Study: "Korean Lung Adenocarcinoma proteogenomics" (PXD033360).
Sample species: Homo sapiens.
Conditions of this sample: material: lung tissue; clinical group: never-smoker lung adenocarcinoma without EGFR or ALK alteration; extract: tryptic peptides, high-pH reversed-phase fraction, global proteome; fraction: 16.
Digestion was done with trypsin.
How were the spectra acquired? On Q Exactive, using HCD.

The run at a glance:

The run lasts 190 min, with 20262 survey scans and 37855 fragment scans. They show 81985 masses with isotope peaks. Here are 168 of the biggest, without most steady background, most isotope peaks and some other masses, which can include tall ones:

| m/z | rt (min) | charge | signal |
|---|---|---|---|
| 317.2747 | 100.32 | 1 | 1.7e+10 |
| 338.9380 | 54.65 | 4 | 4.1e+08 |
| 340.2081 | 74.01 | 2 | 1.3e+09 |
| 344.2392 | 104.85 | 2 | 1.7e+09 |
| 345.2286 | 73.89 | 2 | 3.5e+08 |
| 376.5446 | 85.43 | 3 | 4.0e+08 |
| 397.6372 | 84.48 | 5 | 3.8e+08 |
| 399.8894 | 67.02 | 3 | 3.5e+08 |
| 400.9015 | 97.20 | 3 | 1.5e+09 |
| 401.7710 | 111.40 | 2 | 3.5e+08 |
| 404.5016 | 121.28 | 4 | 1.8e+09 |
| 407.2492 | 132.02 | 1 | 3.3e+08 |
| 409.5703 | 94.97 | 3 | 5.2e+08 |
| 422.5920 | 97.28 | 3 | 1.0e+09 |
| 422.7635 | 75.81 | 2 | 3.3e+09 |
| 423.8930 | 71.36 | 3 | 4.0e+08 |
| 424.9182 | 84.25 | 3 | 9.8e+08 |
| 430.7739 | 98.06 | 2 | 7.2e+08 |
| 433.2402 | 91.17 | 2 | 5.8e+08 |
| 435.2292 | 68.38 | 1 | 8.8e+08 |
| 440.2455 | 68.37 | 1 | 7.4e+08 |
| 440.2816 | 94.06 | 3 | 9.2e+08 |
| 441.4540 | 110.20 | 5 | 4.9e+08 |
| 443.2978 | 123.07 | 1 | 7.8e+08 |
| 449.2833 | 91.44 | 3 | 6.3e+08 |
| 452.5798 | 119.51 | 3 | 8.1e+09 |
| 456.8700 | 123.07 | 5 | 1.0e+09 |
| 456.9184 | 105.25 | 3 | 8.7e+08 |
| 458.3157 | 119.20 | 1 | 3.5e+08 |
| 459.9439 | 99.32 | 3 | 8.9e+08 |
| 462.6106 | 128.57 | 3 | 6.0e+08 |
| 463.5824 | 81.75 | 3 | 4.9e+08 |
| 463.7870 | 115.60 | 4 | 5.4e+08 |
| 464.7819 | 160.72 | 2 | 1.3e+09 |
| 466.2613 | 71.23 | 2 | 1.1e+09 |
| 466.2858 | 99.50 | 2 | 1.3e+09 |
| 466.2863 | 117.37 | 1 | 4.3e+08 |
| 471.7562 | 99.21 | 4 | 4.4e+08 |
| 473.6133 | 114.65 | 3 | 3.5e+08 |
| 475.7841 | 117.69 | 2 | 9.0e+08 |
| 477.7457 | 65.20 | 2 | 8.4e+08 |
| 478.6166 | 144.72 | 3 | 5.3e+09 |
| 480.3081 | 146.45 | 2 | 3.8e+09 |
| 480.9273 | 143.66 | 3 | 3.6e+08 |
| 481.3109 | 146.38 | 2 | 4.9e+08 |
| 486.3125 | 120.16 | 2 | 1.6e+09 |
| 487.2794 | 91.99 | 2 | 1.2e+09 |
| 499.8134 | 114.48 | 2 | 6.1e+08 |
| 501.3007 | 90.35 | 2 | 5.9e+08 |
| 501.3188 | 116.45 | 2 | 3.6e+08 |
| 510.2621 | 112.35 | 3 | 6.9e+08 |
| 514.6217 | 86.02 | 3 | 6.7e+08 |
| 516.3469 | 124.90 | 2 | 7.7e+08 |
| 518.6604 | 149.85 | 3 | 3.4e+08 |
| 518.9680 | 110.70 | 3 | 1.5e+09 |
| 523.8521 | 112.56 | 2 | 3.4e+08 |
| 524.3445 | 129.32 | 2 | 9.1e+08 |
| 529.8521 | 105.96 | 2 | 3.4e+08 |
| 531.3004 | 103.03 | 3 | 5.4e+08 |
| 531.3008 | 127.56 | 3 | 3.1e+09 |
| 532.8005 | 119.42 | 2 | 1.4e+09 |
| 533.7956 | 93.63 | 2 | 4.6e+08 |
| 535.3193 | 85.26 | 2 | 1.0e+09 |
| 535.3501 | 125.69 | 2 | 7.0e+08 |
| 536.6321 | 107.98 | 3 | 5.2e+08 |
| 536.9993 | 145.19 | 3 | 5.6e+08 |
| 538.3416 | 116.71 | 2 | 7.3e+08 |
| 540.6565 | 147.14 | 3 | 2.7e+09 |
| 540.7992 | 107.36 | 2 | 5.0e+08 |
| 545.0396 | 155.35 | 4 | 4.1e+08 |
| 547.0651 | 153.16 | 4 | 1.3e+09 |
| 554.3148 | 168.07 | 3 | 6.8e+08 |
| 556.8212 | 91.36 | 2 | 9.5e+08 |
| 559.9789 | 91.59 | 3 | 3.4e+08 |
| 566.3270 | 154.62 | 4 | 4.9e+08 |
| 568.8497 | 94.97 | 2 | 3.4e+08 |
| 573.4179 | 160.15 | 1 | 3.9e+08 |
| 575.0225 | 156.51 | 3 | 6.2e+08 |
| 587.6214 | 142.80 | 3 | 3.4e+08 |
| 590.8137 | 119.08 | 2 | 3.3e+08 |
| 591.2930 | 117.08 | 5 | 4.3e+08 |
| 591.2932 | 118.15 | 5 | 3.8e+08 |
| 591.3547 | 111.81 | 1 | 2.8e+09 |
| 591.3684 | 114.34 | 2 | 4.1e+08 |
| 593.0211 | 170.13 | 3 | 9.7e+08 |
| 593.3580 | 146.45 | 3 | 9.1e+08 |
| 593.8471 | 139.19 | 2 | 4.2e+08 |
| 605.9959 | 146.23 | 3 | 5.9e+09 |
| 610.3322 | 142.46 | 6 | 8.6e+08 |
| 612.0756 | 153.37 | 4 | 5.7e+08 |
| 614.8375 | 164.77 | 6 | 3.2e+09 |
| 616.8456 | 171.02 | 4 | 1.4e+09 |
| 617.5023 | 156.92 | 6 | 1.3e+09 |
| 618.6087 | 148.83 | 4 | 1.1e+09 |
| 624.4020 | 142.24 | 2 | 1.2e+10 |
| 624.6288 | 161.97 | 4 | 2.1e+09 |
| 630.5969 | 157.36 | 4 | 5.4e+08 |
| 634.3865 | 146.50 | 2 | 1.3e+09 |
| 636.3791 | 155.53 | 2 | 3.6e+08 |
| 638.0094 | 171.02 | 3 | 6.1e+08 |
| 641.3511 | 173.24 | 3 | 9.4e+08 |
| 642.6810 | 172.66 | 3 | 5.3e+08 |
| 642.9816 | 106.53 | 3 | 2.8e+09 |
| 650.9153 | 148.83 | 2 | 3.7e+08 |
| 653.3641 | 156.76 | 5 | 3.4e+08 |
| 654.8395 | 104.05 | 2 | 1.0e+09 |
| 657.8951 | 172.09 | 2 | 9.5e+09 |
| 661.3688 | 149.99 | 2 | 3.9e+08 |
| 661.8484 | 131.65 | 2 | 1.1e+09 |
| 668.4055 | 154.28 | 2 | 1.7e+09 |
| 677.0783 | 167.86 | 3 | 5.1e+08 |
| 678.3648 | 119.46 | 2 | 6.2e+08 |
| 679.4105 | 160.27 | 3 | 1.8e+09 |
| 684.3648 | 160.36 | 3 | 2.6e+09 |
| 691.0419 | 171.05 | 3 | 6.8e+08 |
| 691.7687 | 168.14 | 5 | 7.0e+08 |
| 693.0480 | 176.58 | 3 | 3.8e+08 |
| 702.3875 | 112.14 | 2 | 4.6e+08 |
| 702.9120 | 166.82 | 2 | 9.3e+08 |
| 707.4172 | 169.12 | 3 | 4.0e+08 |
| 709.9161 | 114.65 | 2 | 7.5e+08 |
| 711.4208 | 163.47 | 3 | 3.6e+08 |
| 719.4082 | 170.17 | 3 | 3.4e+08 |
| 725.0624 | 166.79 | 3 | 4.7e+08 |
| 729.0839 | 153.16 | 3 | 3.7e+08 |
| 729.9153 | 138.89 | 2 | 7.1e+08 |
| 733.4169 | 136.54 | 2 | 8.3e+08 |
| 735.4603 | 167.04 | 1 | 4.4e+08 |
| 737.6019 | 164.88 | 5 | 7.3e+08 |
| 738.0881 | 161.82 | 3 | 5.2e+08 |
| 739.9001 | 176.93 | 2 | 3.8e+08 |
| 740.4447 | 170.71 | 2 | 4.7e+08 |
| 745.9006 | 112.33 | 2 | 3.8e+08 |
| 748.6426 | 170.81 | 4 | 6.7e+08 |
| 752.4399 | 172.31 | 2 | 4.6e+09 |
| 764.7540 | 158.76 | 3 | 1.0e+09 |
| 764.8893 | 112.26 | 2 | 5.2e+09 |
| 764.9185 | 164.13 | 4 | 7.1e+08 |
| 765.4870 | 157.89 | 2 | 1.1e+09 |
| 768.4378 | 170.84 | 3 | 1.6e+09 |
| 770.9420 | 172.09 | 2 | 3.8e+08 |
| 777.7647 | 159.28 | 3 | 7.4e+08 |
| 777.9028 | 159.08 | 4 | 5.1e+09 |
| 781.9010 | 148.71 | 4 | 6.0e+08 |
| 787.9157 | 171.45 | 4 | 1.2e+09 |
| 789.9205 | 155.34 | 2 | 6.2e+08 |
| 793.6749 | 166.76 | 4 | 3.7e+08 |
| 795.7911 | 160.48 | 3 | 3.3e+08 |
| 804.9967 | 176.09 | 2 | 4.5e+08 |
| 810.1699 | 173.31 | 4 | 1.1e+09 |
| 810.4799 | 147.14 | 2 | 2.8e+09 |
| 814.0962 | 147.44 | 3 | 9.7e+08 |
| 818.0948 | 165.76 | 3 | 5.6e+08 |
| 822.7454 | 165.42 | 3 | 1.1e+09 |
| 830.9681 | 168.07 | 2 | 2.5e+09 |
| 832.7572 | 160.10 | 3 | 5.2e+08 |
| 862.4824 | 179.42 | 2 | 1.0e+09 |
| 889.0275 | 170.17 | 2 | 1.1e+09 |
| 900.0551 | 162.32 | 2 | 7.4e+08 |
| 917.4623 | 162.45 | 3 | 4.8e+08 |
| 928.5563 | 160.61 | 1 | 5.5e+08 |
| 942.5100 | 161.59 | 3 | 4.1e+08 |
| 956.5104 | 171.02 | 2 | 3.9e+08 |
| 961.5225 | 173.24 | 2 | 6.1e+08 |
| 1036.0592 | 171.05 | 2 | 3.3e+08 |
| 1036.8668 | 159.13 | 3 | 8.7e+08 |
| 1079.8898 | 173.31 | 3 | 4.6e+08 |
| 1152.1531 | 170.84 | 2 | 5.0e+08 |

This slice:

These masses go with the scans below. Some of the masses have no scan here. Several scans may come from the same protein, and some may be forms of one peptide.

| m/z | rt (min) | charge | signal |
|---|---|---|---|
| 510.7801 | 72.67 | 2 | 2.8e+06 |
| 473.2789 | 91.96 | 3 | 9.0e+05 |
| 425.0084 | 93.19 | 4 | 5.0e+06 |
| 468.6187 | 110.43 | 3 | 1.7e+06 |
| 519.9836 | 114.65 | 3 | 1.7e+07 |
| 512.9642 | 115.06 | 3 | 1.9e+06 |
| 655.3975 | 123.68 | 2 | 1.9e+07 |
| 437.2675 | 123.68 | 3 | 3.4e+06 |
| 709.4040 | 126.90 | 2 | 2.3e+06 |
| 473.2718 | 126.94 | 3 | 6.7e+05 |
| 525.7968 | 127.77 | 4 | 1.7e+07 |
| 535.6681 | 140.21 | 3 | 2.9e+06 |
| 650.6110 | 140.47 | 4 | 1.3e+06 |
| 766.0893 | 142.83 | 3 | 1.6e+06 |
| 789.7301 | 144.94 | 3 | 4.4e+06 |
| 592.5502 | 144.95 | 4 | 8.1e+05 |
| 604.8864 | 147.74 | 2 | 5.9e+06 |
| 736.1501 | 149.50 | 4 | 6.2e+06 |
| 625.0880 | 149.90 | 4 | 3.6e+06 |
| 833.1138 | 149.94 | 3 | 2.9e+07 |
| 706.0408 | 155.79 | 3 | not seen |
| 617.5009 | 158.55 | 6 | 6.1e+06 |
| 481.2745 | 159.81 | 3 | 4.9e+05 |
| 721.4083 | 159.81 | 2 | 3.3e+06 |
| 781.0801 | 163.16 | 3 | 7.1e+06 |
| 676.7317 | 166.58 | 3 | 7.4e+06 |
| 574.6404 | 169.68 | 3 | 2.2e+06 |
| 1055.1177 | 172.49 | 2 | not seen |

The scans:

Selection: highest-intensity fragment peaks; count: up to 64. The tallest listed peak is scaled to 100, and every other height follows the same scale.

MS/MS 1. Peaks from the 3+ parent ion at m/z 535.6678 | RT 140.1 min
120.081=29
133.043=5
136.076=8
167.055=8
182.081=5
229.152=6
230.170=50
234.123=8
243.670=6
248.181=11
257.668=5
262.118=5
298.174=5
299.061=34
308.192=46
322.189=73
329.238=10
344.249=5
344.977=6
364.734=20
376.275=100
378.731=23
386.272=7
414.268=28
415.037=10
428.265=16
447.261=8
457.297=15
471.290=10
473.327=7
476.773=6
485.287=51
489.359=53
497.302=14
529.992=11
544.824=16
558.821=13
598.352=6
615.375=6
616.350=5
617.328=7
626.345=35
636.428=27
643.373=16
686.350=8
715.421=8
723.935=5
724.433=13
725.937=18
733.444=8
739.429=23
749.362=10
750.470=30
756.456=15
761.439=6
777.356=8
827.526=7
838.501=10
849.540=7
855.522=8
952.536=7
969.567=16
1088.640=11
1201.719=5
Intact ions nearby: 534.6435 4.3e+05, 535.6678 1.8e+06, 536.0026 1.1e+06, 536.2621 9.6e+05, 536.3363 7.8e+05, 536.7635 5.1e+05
Peaks accounted for:
| m/z | ion |
|---|---|
| 120.081 | immonium F |
| 230.170 | cleaved tag |
| 234.123 | int. NF-CO |
| 257.668 | b2(2+) |
| 262.118 | int. NF |
| 322.189 | b3(2+) |
| 376.275 | y1 |
| 378.731 | b4(2+) |
| 386.272 | b1 |
| 428.265 | b5(2+) |
| 476.773 | b6-NH3(2+) |
| 485.287 | b6(2+) |
| 489.359 | y2 |
| 497.302 | b2-NH3 |
| 529.992 | precursor-NH3(3+) |
| 558.821 | b7(2+) |
| 626.345 | b3-NH3 |
| 636.428 | y3 |
| 643.373 | b3 |
| 733.444 | y4-NH3 |
| 739.429 | b4-NH3 |
| 750.470 | y4 |
| 756.456 | b4 |
| 827.526 | a5 |
| 838.501 | b5-NH3 |
| 849.540 | y5 |
| 855.522 | b5 |
| 952.536 | b6-NH3 |
| 969.567 | b6 |
| 1201.719 | y8-H2O |
Proposed peptides: {"(+229.16)-RQELVNFLK(+229.16)": "99%"}
From: Serine/threonine-protein phosphatase 4 regulatory subunit 3A (PPP4R3A, Q6IN85)

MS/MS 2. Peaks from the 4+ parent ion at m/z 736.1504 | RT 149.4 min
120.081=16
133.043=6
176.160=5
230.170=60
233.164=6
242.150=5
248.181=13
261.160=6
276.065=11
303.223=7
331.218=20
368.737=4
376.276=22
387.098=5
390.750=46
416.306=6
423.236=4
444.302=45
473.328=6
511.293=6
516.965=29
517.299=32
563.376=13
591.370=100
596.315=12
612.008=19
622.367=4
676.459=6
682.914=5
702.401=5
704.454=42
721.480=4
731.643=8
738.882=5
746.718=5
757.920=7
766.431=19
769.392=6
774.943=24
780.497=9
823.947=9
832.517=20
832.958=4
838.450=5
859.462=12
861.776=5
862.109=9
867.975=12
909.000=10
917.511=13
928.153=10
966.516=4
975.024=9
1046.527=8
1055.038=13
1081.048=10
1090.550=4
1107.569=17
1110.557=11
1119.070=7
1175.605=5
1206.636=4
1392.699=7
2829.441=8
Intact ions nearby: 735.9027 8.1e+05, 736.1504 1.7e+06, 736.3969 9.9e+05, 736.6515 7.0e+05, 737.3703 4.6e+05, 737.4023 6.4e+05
Peaks accounted for:
| m/z | ion |
|---|---|
| 120.081 | immonium F |
| 133.043 | immonium C(cam) |
| 230.170 | cleaved tag |
| 233.164 | int. LF-CO |
| 242.150 | int. IQ |
| 261.160 | int. LF |
| 276.065 | int. C(+57.02)D |
| 303.223 | a1 |
| 331.218 | b1 |
| 376.276 | y1 |
| 390.750 | y4(2+) |
| 416.306 | a2 |
| 444.302 | b2 |
| 516.965 | y10(3+) |
| 517.299 | y10(3+) M+1 |
| 563.376 | a3 |
| 591.370 | b3 |
| 612.008 | y13(3+) |
| 676.459 | a4 |
| 702.401 | y9-NH3(2+) |
| 704.454 | b4 |
| 731.643 | precursor-NH3(4+) |
| 766.431 | y10-NH3(2+) |
| 774.943 | y10(2+) |
| 780.497 | y4 |
| 823.947 | y11-NH3(2+) |
| 832.517 | b5 |
| 859.462 | y12-NH3(2+) |
| 867.975 | y12(2+) |
| 909.000 | y13-NH3(2+) |
| 917.511 | y13(2+) |
| 966.516 | y14-NH3(2+) |
| 975.024 | y14(2+) |
| 1046.527 | y15-NH3(2+) |
| 1055.038 | y15(2+) |
| 1081.048 | b16(2+) |
| 1090.550 | b7-NH3 |
| 1107.569 | b7 |
| 1110.557 | y16-NH3(2+) |
| 1119.070 | y16(2+) |
| 1175.605 | y17(2+) |
| 1206.636 | b8 |
| 1392.699 | b10 |
Proposed peptides: {"(+229.16)-TLFIQC(+57.02)DVADQQQLRDTFRK(+229.16) as its M+1 isotope": "99%"}
From: 15-hydroxyprostaglandin dehydrogenase [NAD(+)] (HPGD, P15428)

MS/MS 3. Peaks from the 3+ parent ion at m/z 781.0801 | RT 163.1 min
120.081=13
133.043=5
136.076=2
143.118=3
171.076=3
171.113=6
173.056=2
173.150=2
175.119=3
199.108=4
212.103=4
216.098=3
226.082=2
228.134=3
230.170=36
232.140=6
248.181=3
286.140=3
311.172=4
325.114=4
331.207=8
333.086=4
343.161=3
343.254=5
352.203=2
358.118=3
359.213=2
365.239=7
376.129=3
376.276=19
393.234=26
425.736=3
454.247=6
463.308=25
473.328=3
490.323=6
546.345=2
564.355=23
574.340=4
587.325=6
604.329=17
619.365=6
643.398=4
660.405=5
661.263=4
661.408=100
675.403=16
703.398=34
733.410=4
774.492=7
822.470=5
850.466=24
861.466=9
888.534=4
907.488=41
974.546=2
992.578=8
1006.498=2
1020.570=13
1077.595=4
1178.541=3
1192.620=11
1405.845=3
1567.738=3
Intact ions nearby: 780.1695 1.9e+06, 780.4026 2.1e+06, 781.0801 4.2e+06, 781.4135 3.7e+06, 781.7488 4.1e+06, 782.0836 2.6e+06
Peaks accounted for:
| m/z | ion |
|---|---|
| 120.081 | immonium F |
| 133.043 | immonium C(cam) |
| 136.076 | immonium Y |
| 143.118 | int. GI-CO |
| 171.113 | int. GI |
| 173.056 | int. GD |
| 199.108 | int. PT |
| 212.103 | int. PN |
| 216.098 | int. TN |
| 228.134 | int. NL |
| 230.170 | cleaved tag |
| 286.140 | int. IGD |
| 311.172 | int. PNV |
| 331.207 | y4(2+) |
| 333.086 | int. GDC(+57.02) |
| 343.161 | int. GIGD |
| 358.118 | int. C(+57.02)TN-H2O |
| 365.239 | a1 |
| 376.129 | int. C(+57.02)TN |
| 376.276 | y1 |
| 393.234 | b1 |
| 463.308 | y2 |
| 546.345 | y3-H2O |
| 564.355 | y3 |
| 604.329 | b3 |
| 643.398 | y4-H2O |
| 661.408 | y4 |
| 675.403 | a4 |
| 703.398 | b4 |
| 774.492 | y5 |
| 822.470 | a5 |
| 850.466 | b5 |
| 888.534 | y6 |
| 907.488 | b6 |
| 992.578 | a7 |
| 1020.570 | b7 |
| 1077.595 | b8 |
| 1192.620 | b9 |
| 1567.738 | b12 |
Proposed peptides: {"(+229.16)-YPNVFGIGDC(+57.02)TNLPTSK(+229.16)": "99%"}
From: Sulfide:quinone oxidoreductase, mitochondrial (SQOR, Q9Y6N5)

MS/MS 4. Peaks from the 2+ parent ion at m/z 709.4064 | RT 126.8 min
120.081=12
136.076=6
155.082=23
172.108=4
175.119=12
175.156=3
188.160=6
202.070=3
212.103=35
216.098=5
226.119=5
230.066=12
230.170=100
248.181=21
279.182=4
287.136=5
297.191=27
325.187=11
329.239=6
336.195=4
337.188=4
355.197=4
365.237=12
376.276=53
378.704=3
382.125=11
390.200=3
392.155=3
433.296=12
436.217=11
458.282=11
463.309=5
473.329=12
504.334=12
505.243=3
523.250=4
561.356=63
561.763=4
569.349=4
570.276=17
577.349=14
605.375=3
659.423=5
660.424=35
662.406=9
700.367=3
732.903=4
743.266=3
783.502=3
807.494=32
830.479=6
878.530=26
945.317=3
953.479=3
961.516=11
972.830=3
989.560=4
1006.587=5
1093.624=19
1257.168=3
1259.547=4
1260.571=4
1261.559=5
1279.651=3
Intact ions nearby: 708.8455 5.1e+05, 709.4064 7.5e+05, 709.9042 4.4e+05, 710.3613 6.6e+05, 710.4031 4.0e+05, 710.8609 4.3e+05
Peaks accounted for:
| m/z | ion |
|---|---|
| 120.081 | immonium F |
| 155.082 | b2 |
| 212.103 | b3 |
| 216.098 | int. SQ |
| 230.170 | cleaved tag |
| 287.136 | int. SQA |
| 297.191 | a4 |
| 325.187 | b4 |
| 355.197 | int. PGLS |
| 376.276 | y1 |
| 504.334 | y2 |
| 523.250 | b6-NH3 |
| 561.356 | y3 |
| 660.424 | y4 |
| 807.494 | y5 |
| 878.530 | y6 |
| 989.560 | y7-NH3 |
| 1006.587 | y7 |
| 1093.624 | y8 |
Proposed peptides: {"GPGLSQAFVGQK(+229.16)": "99%"}
From: Filamin-C (FLNC, Q14315)

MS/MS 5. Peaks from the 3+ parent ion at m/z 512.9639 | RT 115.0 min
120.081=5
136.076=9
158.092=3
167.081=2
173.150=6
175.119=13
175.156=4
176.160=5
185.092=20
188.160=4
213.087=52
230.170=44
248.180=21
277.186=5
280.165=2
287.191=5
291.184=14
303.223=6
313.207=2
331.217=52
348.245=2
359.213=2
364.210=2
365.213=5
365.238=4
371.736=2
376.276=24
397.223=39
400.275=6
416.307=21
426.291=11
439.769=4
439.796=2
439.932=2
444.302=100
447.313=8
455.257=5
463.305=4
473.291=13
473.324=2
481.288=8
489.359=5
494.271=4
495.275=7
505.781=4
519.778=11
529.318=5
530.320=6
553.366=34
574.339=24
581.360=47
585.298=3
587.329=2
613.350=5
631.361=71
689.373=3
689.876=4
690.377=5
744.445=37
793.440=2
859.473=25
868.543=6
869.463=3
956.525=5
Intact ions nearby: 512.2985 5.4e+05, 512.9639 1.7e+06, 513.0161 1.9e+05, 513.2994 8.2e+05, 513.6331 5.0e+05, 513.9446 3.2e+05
Peaks accounted for:
| m/z | ion |
|---|---|
| 185.092 | int. PD-CO |
| 213.087 | int. PD |
| 230.170 | cleaved tag |
| 291.184 | b3(2+) |
| 303.223 | a1 |
| 331.217 | b1 |
| 364.210 | y5-NH3(2+) |
| 376.276 | y1 |
| 397.223 | b5(2+) |
| 416.307 | a2 |
| 426.291 | b2-H2O |
| 444.302 | b2 |
| 473.291 | y2 |
| 553.366 | a3 |
| 574.339 | y3 |
| 581.360 | b3 |
| 613.350 | y4-H2O |
| 631.361 | y4 |
| 744.445 | y5 |
| 793.440 | b5 |
| 859.473 | y6 |
| 956.525 | y7 |
Proposed peptides: {"(+229.16)-TLHPDLGTD(-18.01)K(+229.16)": "90%"}
From: L-lactate dehydrogenase A chain (LDHA, P00338)

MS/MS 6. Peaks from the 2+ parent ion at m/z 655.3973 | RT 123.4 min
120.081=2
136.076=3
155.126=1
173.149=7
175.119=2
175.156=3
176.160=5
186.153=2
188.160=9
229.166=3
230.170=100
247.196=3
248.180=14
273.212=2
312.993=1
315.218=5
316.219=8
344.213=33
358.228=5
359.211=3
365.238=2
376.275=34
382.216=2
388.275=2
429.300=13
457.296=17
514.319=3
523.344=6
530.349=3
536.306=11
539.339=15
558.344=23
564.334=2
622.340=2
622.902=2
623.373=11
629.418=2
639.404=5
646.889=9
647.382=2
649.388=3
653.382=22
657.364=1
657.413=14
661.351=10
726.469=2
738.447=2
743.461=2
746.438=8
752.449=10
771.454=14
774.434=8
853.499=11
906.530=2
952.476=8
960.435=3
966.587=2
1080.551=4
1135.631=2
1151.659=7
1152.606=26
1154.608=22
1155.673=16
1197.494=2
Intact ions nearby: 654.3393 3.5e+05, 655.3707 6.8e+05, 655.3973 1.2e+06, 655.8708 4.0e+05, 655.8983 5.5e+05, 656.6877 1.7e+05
Peaks accounted for:
| m/z | ion |
|---|---|
| 136.076 | immonium Y |
| 230.170 | cleaved tag |
| 316.219 | a1 |
| 344.213 | b1 |
| 376.275 | y1 |
| 429.300 | a2 |
| 457.296 | b2 |
| 530.349 | a3 |
| 539.339 | y2 |
| 558.344 | b3 |
| 629.418 | a4 |
| 639.404 | b4-H2O |
| 646.889 | precursor-NH3(2+) |
| 653.382 | y3 |
| 657.413 | b4 |
| 743.461 | a5 |
| 752.449 | y4 |
| 771.454 | b5 |
| 853.499 | y5 |
| 966.587 | y6 |
Proposed peptides: {"(+229.16)-NLTVNYK(+229.16)": "99%"}
From: Sulfide:quinone oxidoreductase, mitochondrial (SQOR, Q9Y6N5)

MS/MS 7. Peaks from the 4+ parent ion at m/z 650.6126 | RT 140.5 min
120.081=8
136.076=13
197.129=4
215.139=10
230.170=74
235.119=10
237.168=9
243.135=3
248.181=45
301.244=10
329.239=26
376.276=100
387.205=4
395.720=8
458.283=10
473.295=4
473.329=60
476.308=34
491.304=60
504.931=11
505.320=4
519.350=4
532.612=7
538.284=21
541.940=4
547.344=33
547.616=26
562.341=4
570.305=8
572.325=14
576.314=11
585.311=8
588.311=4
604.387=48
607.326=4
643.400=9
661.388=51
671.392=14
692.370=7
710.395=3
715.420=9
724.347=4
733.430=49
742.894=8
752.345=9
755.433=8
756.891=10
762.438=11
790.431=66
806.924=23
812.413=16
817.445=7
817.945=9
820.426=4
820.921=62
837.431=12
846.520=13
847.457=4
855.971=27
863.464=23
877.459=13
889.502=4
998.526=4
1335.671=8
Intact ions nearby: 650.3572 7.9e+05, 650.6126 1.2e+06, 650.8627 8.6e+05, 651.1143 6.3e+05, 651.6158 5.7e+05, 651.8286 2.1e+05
Peaks accounted for:
| m/z | ion |
|---|---|
| 120.081 | immonium F |
| 215.139 | int. IE-CO |
| 230.170 | cleaved tag |
| 243.135 | int. IE |
| 301.244 | a1 |
| 329.239 | b1 |
| 376.276 | y1 |
| 473.295 | y2-H2O |
| 476.308 | b2 |
| 491.304 | y2 |
| 504.931 | b11(3+) |
| 519.350 | a3 |
| 547.344 | b3 |
| 547.616 | b12(3+) |
| 585.311 | b13(3+) |
| 604.387 | y3 |
| 661.388 | b4 |
| 692.370 | b10(2+) |
| 715.420 | y4-H2O |
| 733.430 | y4 |
| 755.433 | y10(2+) |
| 756.891 | b11(2+) |
| 762.438 | a5 |
| 790.431 | b5 |
| 812.413 | b12-NH3(2+) |
| 820.921 | b12(2+) |
| 846.520 | y5 |
| 847.457 | y12-NH3(2+) |
| 855.971 | y12(2+) |
| 877.459 | b13(2+) |
| 889.502 | b6 |
| 998.526 | b15(2+) |
Proposed peptides: {"(+229.16)-VFANEVNSHREQIIELDK(+229.16)": "99%"}
From: Dystonin (DST, Q03001)

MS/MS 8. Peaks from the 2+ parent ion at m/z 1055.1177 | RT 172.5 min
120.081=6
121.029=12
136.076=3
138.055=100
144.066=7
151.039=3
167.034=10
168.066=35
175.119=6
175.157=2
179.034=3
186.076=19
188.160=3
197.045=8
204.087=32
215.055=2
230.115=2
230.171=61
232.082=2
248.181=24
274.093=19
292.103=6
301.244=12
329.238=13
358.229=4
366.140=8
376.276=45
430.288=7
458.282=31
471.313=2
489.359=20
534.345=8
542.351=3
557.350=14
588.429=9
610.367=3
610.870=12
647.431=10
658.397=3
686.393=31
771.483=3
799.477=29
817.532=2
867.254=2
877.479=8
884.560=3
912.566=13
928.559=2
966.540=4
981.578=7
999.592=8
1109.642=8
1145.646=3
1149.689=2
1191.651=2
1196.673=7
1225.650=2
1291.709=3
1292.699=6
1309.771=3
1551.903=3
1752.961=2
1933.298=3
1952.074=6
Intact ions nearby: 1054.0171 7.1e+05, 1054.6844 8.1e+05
Peaks accounted for:
| m/z | ion |
|---|---|
| 136.076 | immonium Y |
| 230.171 | cleaved tag |
| 301.244 | a1 |
| 329.238 | b1 |
| 376.276 | y1 |
| 430.288 | a2 |
| 458.282 | b2 |
| 489.359 | y2 |
| 557.350 | b3 |
| 588.429 | y3 |
| 658.397 | a4 |
| 686.393 | b4 |
| 771.483 | a5 |
| 799.477 | b5 |
| 817.532 | y5 |
| 884.560 | a6 |
| 912.566 | b6 |
| 928.559 | y6-H2O |
| 981.578 | b7-H2O |
| 999.592 | b7 |
| 1109.642 | y7 |
| 1196.673 | y8 |
| 1291.709 | b9 |
Proposed peptides: {"(+229.16)-VEVELLSYETQVLK(+229.16) as its M+1 isotope": "99%"}
From: Dystonin (DST, Q03001)

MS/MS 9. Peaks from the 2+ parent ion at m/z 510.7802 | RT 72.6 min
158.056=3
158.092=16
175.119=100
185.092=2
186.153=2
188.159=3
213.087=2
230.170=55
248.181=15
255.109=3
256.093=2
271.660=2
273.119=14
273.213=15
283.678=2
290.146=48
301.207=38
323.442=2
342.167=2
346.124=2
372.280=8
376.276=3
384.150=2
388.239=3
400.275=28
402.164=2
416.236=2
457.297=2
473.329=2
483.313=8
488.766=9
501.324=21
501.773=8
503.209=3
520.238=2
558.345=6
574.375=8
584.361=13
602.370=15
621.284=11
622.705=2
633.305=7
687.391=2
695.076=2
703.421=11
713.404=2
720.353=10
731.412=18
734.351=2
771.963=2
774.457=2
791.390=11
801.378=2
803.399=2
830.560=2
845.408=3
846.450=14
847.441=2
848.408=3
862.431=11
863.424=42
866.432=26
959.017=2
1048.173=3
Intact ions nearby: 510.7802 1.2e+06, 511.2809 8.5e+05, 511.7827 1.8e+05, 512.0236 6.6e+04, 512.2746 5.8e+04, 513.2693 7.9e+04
Peaks accounted for:
| m/z | ion |
|---|---|
| 158.092 | y1-NH3 |
| 175.119 | y1 |
| 230.170 | cleaved tag |
| 273.119 | y2-NH3 |
| 273.213 | a1 |
| 290.146 | y2 |
| 301.207 | b1 |
| 346.124 | int. TED |
| 372.280 | a2 |
| 400.275 | b2 |
| 402.164 | y3-NH3 |
| 473.329 | a3 |
| 483.313 | b3-H2O |
| 501.324 | b3 |
| 501.773 | precursor-H2O(2+) |
| 503.209 | y4-NH3 |
| 520.238 | y4 |
| 574.375 | a4 |
| 584.361 | b4-H2O |
| 602.370 | b4 |
| 621.284 | y5 |
| 703.421 | a5 |
| 713.404 | b5-H2O |
| 720.353 | y6 |
| 731.412 | b5 |
Proposed peptides: {"(+229.16)-AVTTEDR": "99%"}
From: Signal peptide peptidase-like 2A (SPPL2A, Q8TCT8)

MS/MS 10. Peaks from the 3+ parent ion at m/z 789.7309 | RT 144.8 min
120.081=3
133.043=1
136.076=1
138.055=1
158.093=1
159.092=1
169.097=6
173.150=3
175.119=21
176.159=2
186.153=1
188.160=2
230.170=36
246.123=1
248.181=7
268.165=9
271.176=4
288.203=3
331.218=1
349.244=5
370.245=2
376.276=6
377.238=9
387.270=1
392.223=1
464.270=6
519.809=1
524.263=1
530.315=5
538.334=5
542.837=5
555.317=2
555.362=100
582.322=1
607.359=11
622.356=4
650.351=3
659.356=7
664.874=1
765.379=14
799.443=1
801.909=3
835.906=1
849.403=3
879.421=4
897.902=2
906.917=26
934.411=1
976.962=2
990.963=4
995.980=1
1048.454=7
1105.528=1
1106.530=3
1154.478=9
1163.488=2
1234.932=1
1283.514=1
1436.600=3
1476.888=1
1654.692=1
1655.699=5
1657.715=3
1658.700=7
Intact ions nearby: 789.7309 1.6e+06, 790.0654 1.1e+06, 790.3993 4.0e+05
Peaks accounted for:
| m/z | ion |
|---|---|
| 120.081 | immonium F |
| 133.043 | immonium C(cam) |
| 158.093 | y1-NH3 |
| 159.092 | immonium W |
| 169.097 | int. PA |
| 175.119 | y1 |
| 230.170 | cleaved tag |
| 268.165 | int. PAV |
| 271.176 | y2-NH3 |
| 288.203 | y2 |
| 349.244 | a1 |
| 370.245 | y3-NH3 |
| 377.238 | b1 |
| 387.270 | y3 |
| 464.270 | b2 |
| 530.315 | int. GK(+229.16)D |
| 538.334 | y5-NH3 |
| 542.837 | y8(2+) |
| 555.362 | y5 |
| 607.359 | y9(2+) |
| 622.356 | a3 |
| 650.351 | b3 |
| 659.356 | int. DEGK(+229.16) |
| 664.874 | y10(2+) |
| 765.379 | b4 |
| 801.909 | y12(2+) |
| 849.403 | b10(2+) |
| 879.421 | b5 |
| 906.917 | b11(2+) |
| 990.963 | b13(2+) |
| 995.980 | y15(2+) |
| 1154.478 | b7 |
| 1283.514 | b8 |
Proposed peptides: {"(+229.16)-FSWDNC(+57.02)DEGK(+229.16)DPAVIR": "99%"}
From: Ganglioside GM2 activator (GM2A, P17900)

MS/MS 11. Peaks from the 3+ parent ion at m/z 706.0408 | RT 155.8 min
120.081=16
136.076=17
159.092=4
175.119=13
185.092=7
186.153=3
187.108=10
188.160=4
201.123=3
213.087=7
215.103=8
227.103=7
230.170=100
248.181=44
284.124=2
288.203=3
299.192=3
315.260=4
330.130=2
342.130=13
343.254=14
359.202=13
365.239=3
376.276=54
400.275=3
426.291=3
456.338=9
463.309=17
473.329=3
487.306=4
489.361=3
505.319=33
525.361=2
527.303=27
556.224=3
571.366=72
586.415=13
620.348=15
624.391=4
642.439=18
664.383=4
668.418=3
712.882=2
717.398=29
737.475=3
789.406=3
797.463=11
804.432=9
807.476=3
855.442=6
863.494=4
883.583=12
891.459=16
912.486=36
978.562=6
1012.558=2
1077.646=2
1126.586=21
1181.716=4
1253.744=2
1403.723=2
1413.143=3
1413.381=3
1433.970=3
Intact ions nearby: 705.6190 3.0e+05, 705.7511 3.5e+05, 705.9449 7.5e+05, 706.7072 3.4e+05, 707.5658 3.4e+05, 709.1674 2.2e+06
Peaks accounted for:
| m/z | ion |
|---|---|
| 185.092 | int. SP |
| 187.108 | int. VS |
| 213.087 | int. DP |
| 215.103 | int. DV |
| 227.103 | int. PE |
| 230.170 | cleaved tag |
| 315.260 | a1 |
| 330.130 | int. DVD |
| 342.130 | int. DPE |
| 343.254 | b1 |
| 359.202 | y4(2+) |
| 376.276 | y1 |
| 456.338 | b2 |
| 487.306 | y2-H2O |
| 505.319 | y2 |
| 556.224 | int. PEDVD |
| 571.366 | b3 |
| 620.348 | y3 |
| 668.418 | b4 |
| 717.398 | y4 |
| 797.463 | b5 |
| 804.432 | y5 |
| 891.459 | y6 |
| 912.486 | b6 |
| 1126.586 | b8 |
Proposed peptides: {"(+229.16)-LLDPEDVDVSSPDEK(+229.16)": "99%"}
From: Dystonin (DST, Q03001)

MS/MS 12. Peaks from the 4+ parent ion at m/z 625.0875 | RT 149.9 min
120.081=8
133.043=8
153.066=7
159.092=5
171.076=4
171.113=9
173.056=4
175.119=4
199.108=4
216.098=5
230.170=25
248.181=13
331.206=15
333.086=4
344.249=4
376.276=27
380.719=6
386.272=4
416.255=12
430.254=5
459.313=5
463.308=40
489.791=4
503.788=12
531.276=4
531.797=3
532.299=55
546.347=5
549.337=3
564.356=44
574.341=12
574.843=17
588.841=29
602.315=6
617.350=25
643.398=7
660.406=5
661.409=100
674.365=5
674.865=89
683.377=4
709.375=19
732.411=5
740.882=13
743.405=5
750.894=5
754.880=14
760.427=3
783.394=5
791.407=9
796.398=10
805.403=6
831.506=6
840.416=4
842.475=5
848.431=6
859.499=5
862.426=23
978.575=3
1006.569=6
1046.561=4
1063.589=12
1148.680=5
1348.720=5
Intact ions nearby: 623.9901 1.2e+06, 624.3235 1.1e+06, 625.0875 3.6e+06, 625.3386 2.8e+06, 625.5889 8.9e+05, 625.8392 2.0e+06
Against scan 3, this peptide measures about 156.10 Da heavier. Shared peaks include scan 3's y1, y2, y3, y4 and y4(2+). Moved by the same mass: scan 3's b1 to 549.337 (b2 here), b3 to 760.427 (b4 here), b4 to 859.499 (b5 here), b5 to 1006.569 (b6 here), b6 to 1063.589 (b7 here).
Peaks accounted for:
| m/z | ion |
|---|---|
| 120.081 | immonium F |
| 133.043 | immonium C(cam) |
| 171.113 | int. GI |
| 173.056 | int. GD |
| 199.108 | int. PT |
| 216.098 | int. TN |
| 230.170 | cleaved tag |
| 331.206 | y4(2+) |
| 333.086 | int. GDC(+57.02) |
| 376.276 | y1 |
| 380.719 | b4(2+) |
| 386.272 | b1 |
| 430.254 | b5(2+) |
| 463.308 | y2 |
| 503.788 | b6(2+) |
| 532.299 | b7(2+) |
| 546.347 | y3-H2O |
| 549.337 | b2 |
| 564.356 | y3 |
| 588.841 | b8(2+) |
| 617.350 | b9(2+) |
| 643.398 | y4-H2O |
| 661.409 | y4 |
| 674.865 | b10(2+) |
| 743.405 | b4-NH3 |
| 754.880 | b11(2+) |
| 760.427 | b4 |
| 796.398 | b12-H2O(2+) |
| 805.403 | b12(2+) |
| 831.506 | a5 |
| 842.475 | b5-NH3 |
| 859.499 | b5 |
| 862.426 | b13(2+) |
| 978.575 | a6 |
| 1006.569 | b6 |
| 1046.561 | b7-NH3 |
| 1063.589 | b7 |
| 1348.720 | b10 |
Proposed peptides: {"(+229.16)-RYPNVFGIGDC(+57.02)TNLPTSK(+229.16)": "99%"}
From: Sulfide:quinone oxidoreductase, mitochondrial (SQOR, Q9Y6N5)

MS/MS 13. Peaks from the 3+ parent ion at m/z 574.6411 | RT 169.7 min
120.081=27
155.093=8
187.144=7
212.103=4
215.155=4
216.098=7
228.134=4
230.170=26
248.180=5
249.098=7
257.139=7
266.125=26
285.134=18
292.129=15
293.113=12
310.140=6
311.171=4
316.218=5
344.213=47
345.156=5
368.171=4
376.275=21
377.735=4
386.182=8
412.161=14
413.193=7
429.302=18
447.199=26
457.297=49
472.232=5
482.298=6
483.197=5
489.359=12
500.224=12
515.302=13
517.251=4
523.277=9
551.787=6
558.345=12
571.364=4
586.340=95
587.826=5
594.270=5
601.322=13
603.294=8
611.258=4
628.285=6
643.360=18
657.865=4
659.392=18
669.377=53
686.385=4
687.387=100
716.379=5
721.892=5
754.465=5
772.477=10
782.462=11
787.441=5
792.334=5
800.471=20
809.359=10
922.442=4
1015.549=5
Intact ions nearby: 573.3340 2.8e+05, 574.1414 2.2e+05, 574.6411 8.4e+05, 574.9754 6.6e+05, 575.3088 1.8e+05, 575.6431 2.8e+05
Peaks accounted for: -
Proposed peptides: no confident match

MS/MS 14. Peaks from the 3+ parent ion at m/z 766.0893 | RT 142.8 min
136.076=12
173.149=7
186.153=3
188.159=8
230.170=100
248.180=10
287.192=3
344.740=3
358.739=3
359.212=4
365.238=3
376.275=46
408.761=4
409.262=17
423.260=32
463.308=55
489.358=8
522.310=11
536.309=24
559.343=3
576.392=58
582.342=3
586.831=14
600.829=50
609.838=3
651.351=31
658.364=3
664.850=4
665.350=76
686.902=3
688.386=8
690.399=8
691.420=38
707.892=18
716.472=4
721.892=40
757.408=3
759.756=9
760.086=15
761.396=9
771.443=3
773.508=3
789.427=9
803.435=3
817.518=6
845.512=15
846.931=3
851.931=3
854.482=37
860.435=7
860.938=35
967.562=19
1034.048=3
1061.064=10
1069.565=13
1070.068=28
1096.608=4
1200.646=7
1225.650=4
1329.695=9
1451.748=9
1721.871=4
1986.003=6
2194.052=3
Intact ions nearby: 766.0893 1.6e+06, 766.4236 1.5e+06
Peaks accounted for:
| m/z | ion |
|---|---|
| 136.076 | immonium Y |
| 230.170 | cleaved tag |
| 358.739 | b2(2+) |
| 359.212 | b1 |
| 376.275 | y1 |
| 423.260 | b3(2+) |
| 463.308 | y2 |
| 536.309 | b5(2+) |
| 576.392 | y3 |
| 600.829 | b6(2+) |
| 665.350 | b7(2+) |
| 691.420 | y4 |
| 716.472 | b2 |
| 721.892 | b8(2+) |
| 760.086 | precursor-H2O(3+) |
| 817.518 | a3 |
| 845.512 | b3 |
| 851.931 | b10-H2O(2+) |
| 854.482 | y5 |
| 860.938 | b10(2+) |
| 967.562 | y6 |
| 1096.608 | y7 |
| 1200.646 | b6 |
| 1225.650 | y8 |
| 1329.695 | b7 |
| 1451.748 | y10 |
Proposed peptides: {"(+229.16)-EK(+229.16)EPEEELYDLSK(+229.16)": "99%"}
From: Fermitin family homolog 3 (FERMT3, Q86UX7)

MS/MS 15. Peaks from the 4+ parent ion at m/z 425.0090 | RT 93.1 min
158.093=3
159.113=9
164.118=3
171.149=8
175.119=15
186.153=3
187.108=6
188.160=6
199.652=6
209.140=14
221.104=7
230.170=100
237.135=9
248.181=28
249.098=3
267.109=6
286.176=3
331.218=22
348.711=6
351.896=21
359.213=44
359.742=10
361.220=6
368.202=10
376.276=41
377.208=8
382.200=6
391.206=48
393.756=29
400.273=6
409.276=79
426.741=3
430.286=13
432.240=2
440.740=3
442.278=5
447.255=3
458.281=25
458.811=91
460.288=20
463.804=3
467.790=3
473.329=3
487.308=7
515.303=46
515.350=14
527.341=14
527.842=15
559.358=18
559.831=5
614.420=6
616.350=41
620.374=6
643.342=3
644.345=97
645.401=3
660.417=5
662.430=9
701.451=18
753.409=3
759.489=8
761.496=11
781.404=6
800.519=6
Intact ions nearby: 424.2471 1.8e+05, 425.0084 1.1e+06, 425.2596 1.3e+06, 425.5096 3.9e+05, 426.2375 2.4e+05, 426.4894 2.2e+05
Peaks accounted for:
| m/z | ion |
|---|---|
| 159.113 | int. VS-CO |
| 187.108 | int. VS |
| 209.140 | int. HV-CO |
| 230.170 | cleaved tag |
| 237.135 | int. HV |
| 249.098 | int. EH-H2O |
| 267.109 | int. EH |
| 286.176 | int. VVS |
| 331.218 | a1 |
| 351.896 | y7(3+) |
| 359.213 | b1 |
| 359.742 | y4(2+) |
| 376.276 | y1 |
| 382.200 | b5-H2O(2+) |
| 391.206 | b5(2+) |
| 400.273 | y5-H2O(2+) |
| 409.276 | y5(2+) |
| 430.286 | a2 |
| 440.740 | b6(2+) |
| 442.278 | int. VSVR |
| 458.281 | b2 |
| 458.811 | y6(2+) |
| 487.308 | a3 |
| 515.303 | b3 |
| 515.350 | y2-NH3 |
| 527.341 | y7(2+) |
| 527.842 | y7(2+) M+1 |
| 614.420 | y3-NH3 |
| 616.350 | a4 |
| 620.374 | y9(2+) |
| 644.345 | b4 |
| 701.451 | y4-NH3 |
| 753.409 | a5 |
| 781.404 | b5 |
| 800.519 | y5-NH3 |
Proposed peptides: {"(+229.16)-EVGEHVVSVRK(+229.16)": "99%"}
From: Filamin-C (FLNC, Q14315)

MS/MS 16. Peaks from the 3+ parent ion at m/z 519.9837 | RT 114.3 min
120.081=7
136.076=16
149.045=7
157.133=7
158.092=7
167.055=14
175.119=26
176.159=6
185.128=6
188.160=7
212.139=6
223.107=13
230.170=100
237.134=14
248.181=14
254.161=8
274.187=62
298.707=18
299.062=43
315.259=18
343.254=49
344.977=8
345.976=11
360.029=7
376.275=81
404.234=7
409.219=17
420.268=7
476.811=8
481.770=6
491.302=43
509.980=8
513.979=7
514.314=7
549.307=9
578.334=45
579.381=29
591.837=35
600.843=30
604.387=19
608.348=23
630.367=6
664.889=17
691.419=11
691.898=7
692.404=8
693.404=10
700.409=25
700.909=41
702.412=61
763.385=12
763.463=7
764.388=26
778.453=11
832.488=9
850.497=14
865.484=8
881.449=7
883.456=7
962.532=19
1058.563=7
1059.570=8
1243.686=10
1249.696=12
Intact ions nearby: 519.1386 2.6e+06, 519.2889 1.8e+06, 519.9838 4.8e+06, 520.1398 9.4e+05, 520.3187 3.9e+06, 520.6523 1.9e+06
Peaks accounted for:
| m/z | ion |
|---|---|
| 230.170 | cleaved tag |
| 298.707 | b3(2+) |
| 315.259 | a1 |
| 343.254 | b1 |
| 376.275 | y1 |
| 481.770 | y7(2+) |
| 491.302 | y2 |
| 513.979 | precursor-H2O(3+) |
| 514.314 | precursor-H2O(3+) M+1 |
| 578.334 | y3 |
| 579.381 | b3-NH3 |
| 591.837 | b9(2+) |
| 608.348 | y9(2+) |
| 691.419 | y4 |
| 763.463 | b5-NH3 |
| 778.453 | y5 |
| 850.497 | b6-NH3 |
| 865.484 | y6 |
| 962.532 | y7 |
Proposed peptides: {"(+229.16)-LPRPSSLSDK(+229.16)": "99%"}
From: Fermitin family homolog 3 (FERMT3, Q86UX7)

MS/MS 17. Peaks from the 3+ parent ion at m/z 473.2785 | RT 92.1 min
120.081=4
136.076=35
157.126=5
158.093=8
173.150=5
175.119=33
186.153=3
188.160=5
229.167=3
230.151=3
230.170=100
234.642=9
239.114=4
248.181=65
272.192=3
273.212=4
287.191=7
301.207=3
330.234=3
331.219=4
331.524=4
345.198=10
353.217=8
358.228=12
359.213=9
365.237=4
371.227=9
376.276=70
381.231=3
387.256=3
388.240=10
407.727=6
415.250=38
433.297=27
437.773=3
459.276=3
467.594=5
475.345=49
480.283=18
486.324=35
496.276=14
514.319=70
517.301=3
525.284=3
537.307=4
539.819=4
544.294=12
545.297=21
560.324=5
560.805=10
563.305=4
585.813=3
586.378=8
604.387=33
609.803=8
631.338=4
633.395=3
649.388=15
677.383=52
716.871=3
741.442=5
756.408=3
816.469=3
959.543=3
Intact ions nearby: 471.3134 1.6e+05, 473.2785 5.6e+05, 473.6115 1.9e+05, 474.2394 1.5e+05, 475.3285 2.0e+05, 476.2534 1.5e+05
Peaks accounted for:
| m/z | ion |
|---|---|
| 136.076 | immonium Y |
| 230.170 | cleaved tag |
| 287.191 | b1 |
| 330.234 | a2 |
| 358.228 | b2 |
| 371.227 | y4(2+) |
| 376.276 | y1 |
| 387.256 | a3 |
| 407.727 | b6(2+) |
| 415.250 | b3 |
| 475.345 | y2 |
| 486.324 | a4 |
| 514.319 | b4 |
| 586.378 | y3-H2O |
| 604.387 | y3 |
| 649.388 | a5 |
| 677.383 | b5 |
| 741.442 | y4 |
Proposed peptides: {"(+229.16)-GAGVYHEVK(+229.16)": "99%"}
From: Cartilage intermediate layer protein 2 (CILP2, Q8IUL8)

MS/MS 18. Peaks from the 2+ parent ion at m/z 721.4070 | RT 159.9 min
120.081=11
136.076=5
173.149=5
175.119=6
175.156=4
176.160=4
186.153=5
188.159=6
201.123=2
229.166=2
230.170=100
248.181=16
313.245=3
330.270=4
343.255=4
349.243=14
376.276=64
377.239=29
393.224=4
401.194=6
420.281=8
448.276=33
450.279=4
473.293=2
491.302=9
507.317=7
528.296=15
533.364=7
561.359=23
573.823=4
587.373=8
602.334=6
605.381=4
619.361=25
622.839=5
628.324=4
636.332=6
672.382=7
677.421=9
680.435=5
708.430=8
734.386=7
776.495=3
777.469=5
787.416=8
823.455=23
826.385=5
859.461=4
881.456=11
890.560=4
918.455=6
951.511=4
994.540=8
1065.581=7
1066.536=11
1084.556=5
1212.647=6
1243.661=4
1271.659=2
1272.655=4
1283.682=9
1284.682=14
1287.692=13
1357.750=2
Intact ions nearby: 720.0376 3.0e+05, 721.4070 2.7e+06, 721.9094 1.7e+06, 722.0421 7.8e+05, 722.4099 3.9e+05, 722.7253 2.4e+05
Peaks accounted for:
| m/z | ion |
|---|---|
| 120.081 | immonium F |
| 230.170 | cleaved tag |
| 349.243 | a1 |
| 376.276 | y1 |
| 377.239 | b1 |
| 420.281 | a2 |
| 448.276 | b2 |
| 473.293 | y2-H2O |
| 491.302 | y2 |
| 533.364 | a3 |
| 561.359 | b3 |
| 602.334 | y3-NH3 |
| 619.361 | y3 |
| 680.435 | a4 |
| 708.430 | b4 |
| 734.386 | y4 |
| 823.455 | b5 |
| 881.456 | y5 |
| 951.511 | b6 |
| 994.540 | y6 |
| 1065.581 | y7 |
| 1066.536 | b7 |
Proposed peptides: {"(+229.16)-FALFDQDK(+229.16)": "99%"}
From: Copine-2 (CPNE2, Q96FN4)

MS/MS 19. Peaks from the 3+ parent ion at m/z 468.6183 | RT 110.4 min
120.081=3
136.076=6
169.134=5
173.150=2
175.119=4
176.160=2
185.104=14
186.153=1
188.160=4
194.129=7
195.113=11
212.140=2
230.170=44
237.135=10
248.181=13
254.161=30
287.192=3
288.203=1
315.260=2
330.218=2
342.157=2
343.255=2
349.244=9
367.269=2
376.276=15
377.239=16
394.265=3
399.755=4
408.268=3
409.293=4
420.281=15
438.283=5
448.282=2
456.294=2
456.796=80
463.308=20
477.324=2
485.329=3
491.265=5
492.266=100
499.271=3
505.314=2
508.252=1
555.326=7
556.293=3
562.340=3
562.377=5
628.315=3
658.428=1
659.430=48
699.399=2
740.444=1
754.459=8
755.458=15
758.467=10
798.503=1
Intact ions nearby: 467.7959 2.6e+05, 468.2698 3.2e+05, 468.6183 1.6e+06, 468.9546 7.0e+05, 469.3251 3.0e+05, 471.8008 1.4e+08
Peaks accounted for:
| m/z | ion |
|---|---|
| 120.081 | immonium F |
| 230.170 | cleaved tag |
| 254.161 | int. PR |
| 330.218 | y4(2+) |
| 349.244 | a1 |
| 376.276 | y1 |
| 377.239 | b1 |
| 399.755 | y5-NH3(2+) |
| 408.268 | y5(2+) |
| 448.282 | y6-NH3(2+) |
| 456.796 | y6(2+) |
| 463.308 | y2 |
| 492.266 | b2 |
| 562.377 | y3 |
| 659.430 | y4 |
| 798.503 | y5-NH3 |
Proposed peptides: {"(+229.16)-FDPRPVSK(+229.16)": "99%"}
From: Transport and Golgi organization protein 2 homolog (TANGO2, Q6ICL3)

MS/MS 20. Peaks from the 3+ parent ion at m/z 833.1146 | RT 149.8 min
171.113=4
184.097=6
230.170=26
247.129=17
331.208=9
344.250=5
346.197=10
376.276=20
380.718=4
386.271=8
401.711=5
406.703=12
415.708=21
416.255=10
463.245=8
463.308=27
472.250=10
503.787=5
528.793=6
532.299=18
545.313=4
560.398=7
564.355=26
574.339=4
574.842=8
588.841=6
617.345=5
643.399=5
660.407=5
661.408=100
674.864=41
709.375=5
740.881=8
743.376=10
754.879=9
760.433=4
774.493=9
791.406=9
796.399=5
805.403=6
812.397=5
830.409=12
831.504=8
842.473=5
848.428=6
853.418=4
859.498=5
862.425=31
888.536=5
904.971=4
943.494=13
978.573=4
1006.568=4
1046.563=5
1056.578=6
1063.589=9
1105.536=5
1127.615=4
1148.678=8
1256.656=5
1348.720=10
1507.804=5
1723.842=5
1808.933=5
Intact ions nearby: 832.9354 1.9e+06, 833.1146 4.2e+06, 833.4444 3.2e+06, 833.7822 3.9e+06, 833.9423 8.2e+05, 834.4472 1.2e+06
The same neutral mass as scan 12, at another charge and at about the same time. The peaks in common include that scan's b11(2+), b12(2+), b13(2+), y1, y2, y3, y4 and y4(2+).
Peaks accounted for:
| m/z | ion |
|---|---|
| 171.113 | int. GI |
| 230.170 | cleaved tag |
| 331.208 | y4(2+) |
| 376.276 | y1 |
| 380.718 | b4(2+) |
| 386.271 | b1 |
| 463.308 | y2 |
| 503.787 | b6(2+) |
| 532.299 | b7(2+) |
| 564.355 | y3 |
| 588.841 | b8(2+) |
| 617.345 | b9(2+) |
| 643.399 | y4-H2O |
| 661.408 | y4 |
| 674.864 | b10(2+) |
| 754.879 | b11(2+) |
| 760.433 | b4 |
| 774.493 | y5 |
| 796.399 | b12-H2O(2+) |
| 805.403 | b12(2+) |
| 831.504 | a5 |
| 842.473 | b5-NH3 |
| 853.418 | b13-H2O(2+) |
| 859.498 | b5 |
| 862.425 | b13(2+) |
| 888.536 | y6 |
| 978.573 | a6 |
| 1006.568 | b6 |
| 1046.563 | b7-NH3 |
| 1063.589 | b7 |
| 1348.720 | b10 |
| 1723.842 | b13 |
Proposed peptides: {"(+229.16)-RYPNVFGIGDC(+57.02)TNLPTSK(+229.16)": "99%"}
From: Sulfide:quinone oxidoreductase, mitochondrial (SQOR, Q9Y6N5)

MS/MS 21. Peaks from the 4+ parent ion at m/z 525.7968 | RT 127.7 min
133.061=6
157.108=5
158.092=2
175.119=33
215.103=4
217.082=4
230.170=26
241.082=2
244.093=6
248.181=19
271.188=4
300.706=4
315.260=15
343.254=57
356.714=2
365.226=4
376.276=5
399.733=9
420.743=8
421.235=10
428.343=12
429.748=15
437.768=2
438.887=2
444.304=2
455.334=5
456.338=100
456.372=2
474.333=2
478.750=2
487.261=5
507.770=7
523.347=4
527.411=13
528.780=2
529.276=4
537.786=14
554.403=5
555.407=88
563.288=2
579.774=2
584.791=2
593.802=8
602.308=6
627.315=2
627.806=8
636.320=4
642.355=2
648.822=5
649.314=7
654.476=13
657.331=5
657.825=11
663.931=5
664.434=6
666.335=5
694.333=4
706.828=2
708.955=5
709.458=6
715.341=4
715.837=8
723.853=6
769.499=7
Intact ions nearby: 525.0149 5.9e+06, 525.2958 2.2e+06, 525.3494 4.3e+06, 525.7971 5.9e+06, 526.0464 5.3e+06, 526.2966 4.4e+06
Peaks accounted for:
| m/z | ion |
|---|---|
| 157.108 | y1-H2O |
| 158.092 | y1-NH3 |
| 175.119 | y1 |
| 215.103 | int. VD |
| 217.082 | int. TD |
| 230.170 | cleaved tag |
| 244.093 | int. DQ |
| 300.706 | y4(2+) |
| 315.260 | a1 |
| 343.254 | b1 |
| 356.714 | y5-NH3(2+) |
| 365.226 | y5(2+) |
| 420.743 | y6-H2O(2+) |
| 421.235 | y6-NH3(2+) |
| 428.343 | a2 |
| 429.748 | y6(2+) |
| 456.338 | b2 |
| 478.750 | y7-NH3(2+) |
| 487.261 | y7(2+) |
| 527.411 | a3 |
| 528.780 | y8-H2O(2+) |
| 529.276 | y8-NH3(2+) |
| 537.786 | y8(2+) |
| 555.407 | b3 |
| 602.308 | y9(2+) |
| 654.476 | b4 |
| 657.331 | y10-H2O(2+) |
| 657.825 | y10-NH3(2+) |
| 666.335 | y10(2+) |
| 715.341 | y11-NH3(2+) |
| 723.853 | y11(2+) |
| 769.499 | b5 |
Proposed peptides: {"(+229.16)-LLVVDQETDEELRRR": "98%"}
From: Na(+)/H(+) exchange regulatory cofactor NHE-RF2 (NHERF2, Q15599)

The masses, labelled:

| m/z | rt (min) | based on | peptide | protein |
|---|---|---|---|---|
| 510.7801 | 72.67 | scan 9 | (+229.16)-AVTTEDR | SPPL2A |
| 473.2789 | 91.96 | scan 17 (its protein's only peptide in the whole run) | (+229.16)-GAGVYHEVK(+229.16) | CILP2 (rests on one peptide) |
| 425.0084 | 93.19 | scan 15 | (+229.16)-EVGEHVVSVRK(+229.16) | FLNC |
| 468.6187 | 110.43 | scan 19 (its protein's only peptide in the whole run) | (+229.16)-FDPRPVSK(+229.16) | TANGO2 (rests on one peptide) |
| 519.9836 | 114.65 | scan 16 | (+229.16)-LPRPSSLSDK(+229.16) | FERMT3 |
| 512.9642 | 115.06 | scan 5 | (+229.16)-TLHPDLGTD(-18.01)K(+229.16) | LDHA |
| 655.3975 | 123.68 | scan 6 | (+229.16)-NLTVNYK(+229.16) | SQOR |
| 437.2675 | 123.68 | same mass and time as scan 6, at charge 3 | (+229.16)-NLTVNYK(+229.16) | SQOR |
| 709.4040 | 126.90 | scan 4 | GPGLSQAFVGQK(+229.16) | FLNC |
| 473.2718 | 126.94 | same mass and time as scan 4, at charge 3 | GPGLSQAFVGQK(+229.16) | FLNC |
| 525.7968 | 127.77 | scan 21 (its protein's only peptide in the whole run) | (+229.16)-LLVVDQETDEELRRR | NHERF2 (rests on one peptide) |
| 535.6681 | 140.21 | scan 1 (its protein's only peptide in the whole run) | (+229.16)-RQELVNFLK(+229.16) | PPP4R3A (rests on one peptide) |
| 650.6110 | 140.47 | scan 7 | (+229.16)-VFANEVNSHREQIIELDK(+229.16) | DST |
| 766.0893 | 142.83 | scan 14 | (+229.16)-EK(+229.16)EPEEELYDLSK(+229.16) | FERMT3 |
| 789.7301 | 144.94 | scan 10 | (+229.16)-FSWDNC(+57.02)DEGK(+229.16)DPAVIR | GM2A |
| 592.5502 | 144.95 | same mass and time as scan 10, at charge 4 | (+229.16)-FSWDNC(+57.02)DEGK(+229.16)DPAVIR | GM2A |
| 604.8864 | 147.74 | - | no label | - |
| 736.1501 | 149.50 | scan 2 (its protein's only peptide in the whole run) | (+229.16)-TLFIQC(+57.02)DVADQQQLRDTFRK(+229.16) as its M+1 isotope | HPGD (rests on one peptide) |
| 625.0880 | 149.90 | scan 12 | (+229.16)-RYPNVFGIGDC(+57.02)TNLPTSK(+229.16) | SQOR |
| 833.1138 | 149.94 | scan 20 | (+229.16)-RYPNVFGIGDC(+57.02)TNLPTSK(+229.16) | SQOR |
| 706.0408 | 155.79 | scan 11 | (+229.16)-LLDPEDVDVSSPDEK(+229.16) | DST |
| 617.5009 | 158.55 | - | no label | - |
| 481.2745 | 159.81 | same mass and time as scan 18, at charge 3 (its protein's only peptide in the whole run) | (+229.16)-FALFDQDK(+229.16) | CPNE2 (rests on one peptide) |
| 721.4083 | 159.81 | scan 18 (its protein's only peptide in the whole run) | (+229.16)-FALFDQDK(+229.16) | CPNE2 (rests on one peptide) |
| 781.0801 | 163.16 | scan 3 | (+229.16)-YPNVFGIGDC(+57.02)TNLPTSK(+229.16) | SQOR |
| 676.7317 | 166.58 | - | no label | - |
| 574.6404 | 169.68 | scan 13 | no label | - |
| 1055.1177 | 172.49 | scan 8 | (+229.16)-VEVELLSYETQVLK(+229.16) as its M+1 isotope | DST |

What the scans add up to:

- Scans 3, 6, 12 and 20: 3 peptides of Sulfide:quinone oxidoreductase, mitochondrial (SQOR, Q9Y6N5). These scans cover residues 254-260 and 327-344 of its 450 residues.
- Scans 4 and 15: 2 peptides of Filamin-C (FLNC, Q14315). These scans cover residues 2009-2019 and 2642-2653 of its 2725 residues.
- Scans 7, 8 and 11: 3 peptides of Dystonin (DST, Q03001). These scans cover residues 227-241, 5738-5751 and 6640-6657 of its 7570 residues.
- Scans 14 and 16: 2 peptides of Fermitin family homolog 3 (FERMT3, Q86UX7). These scans cover residues 154-166 and 213-222 of its 667 residues.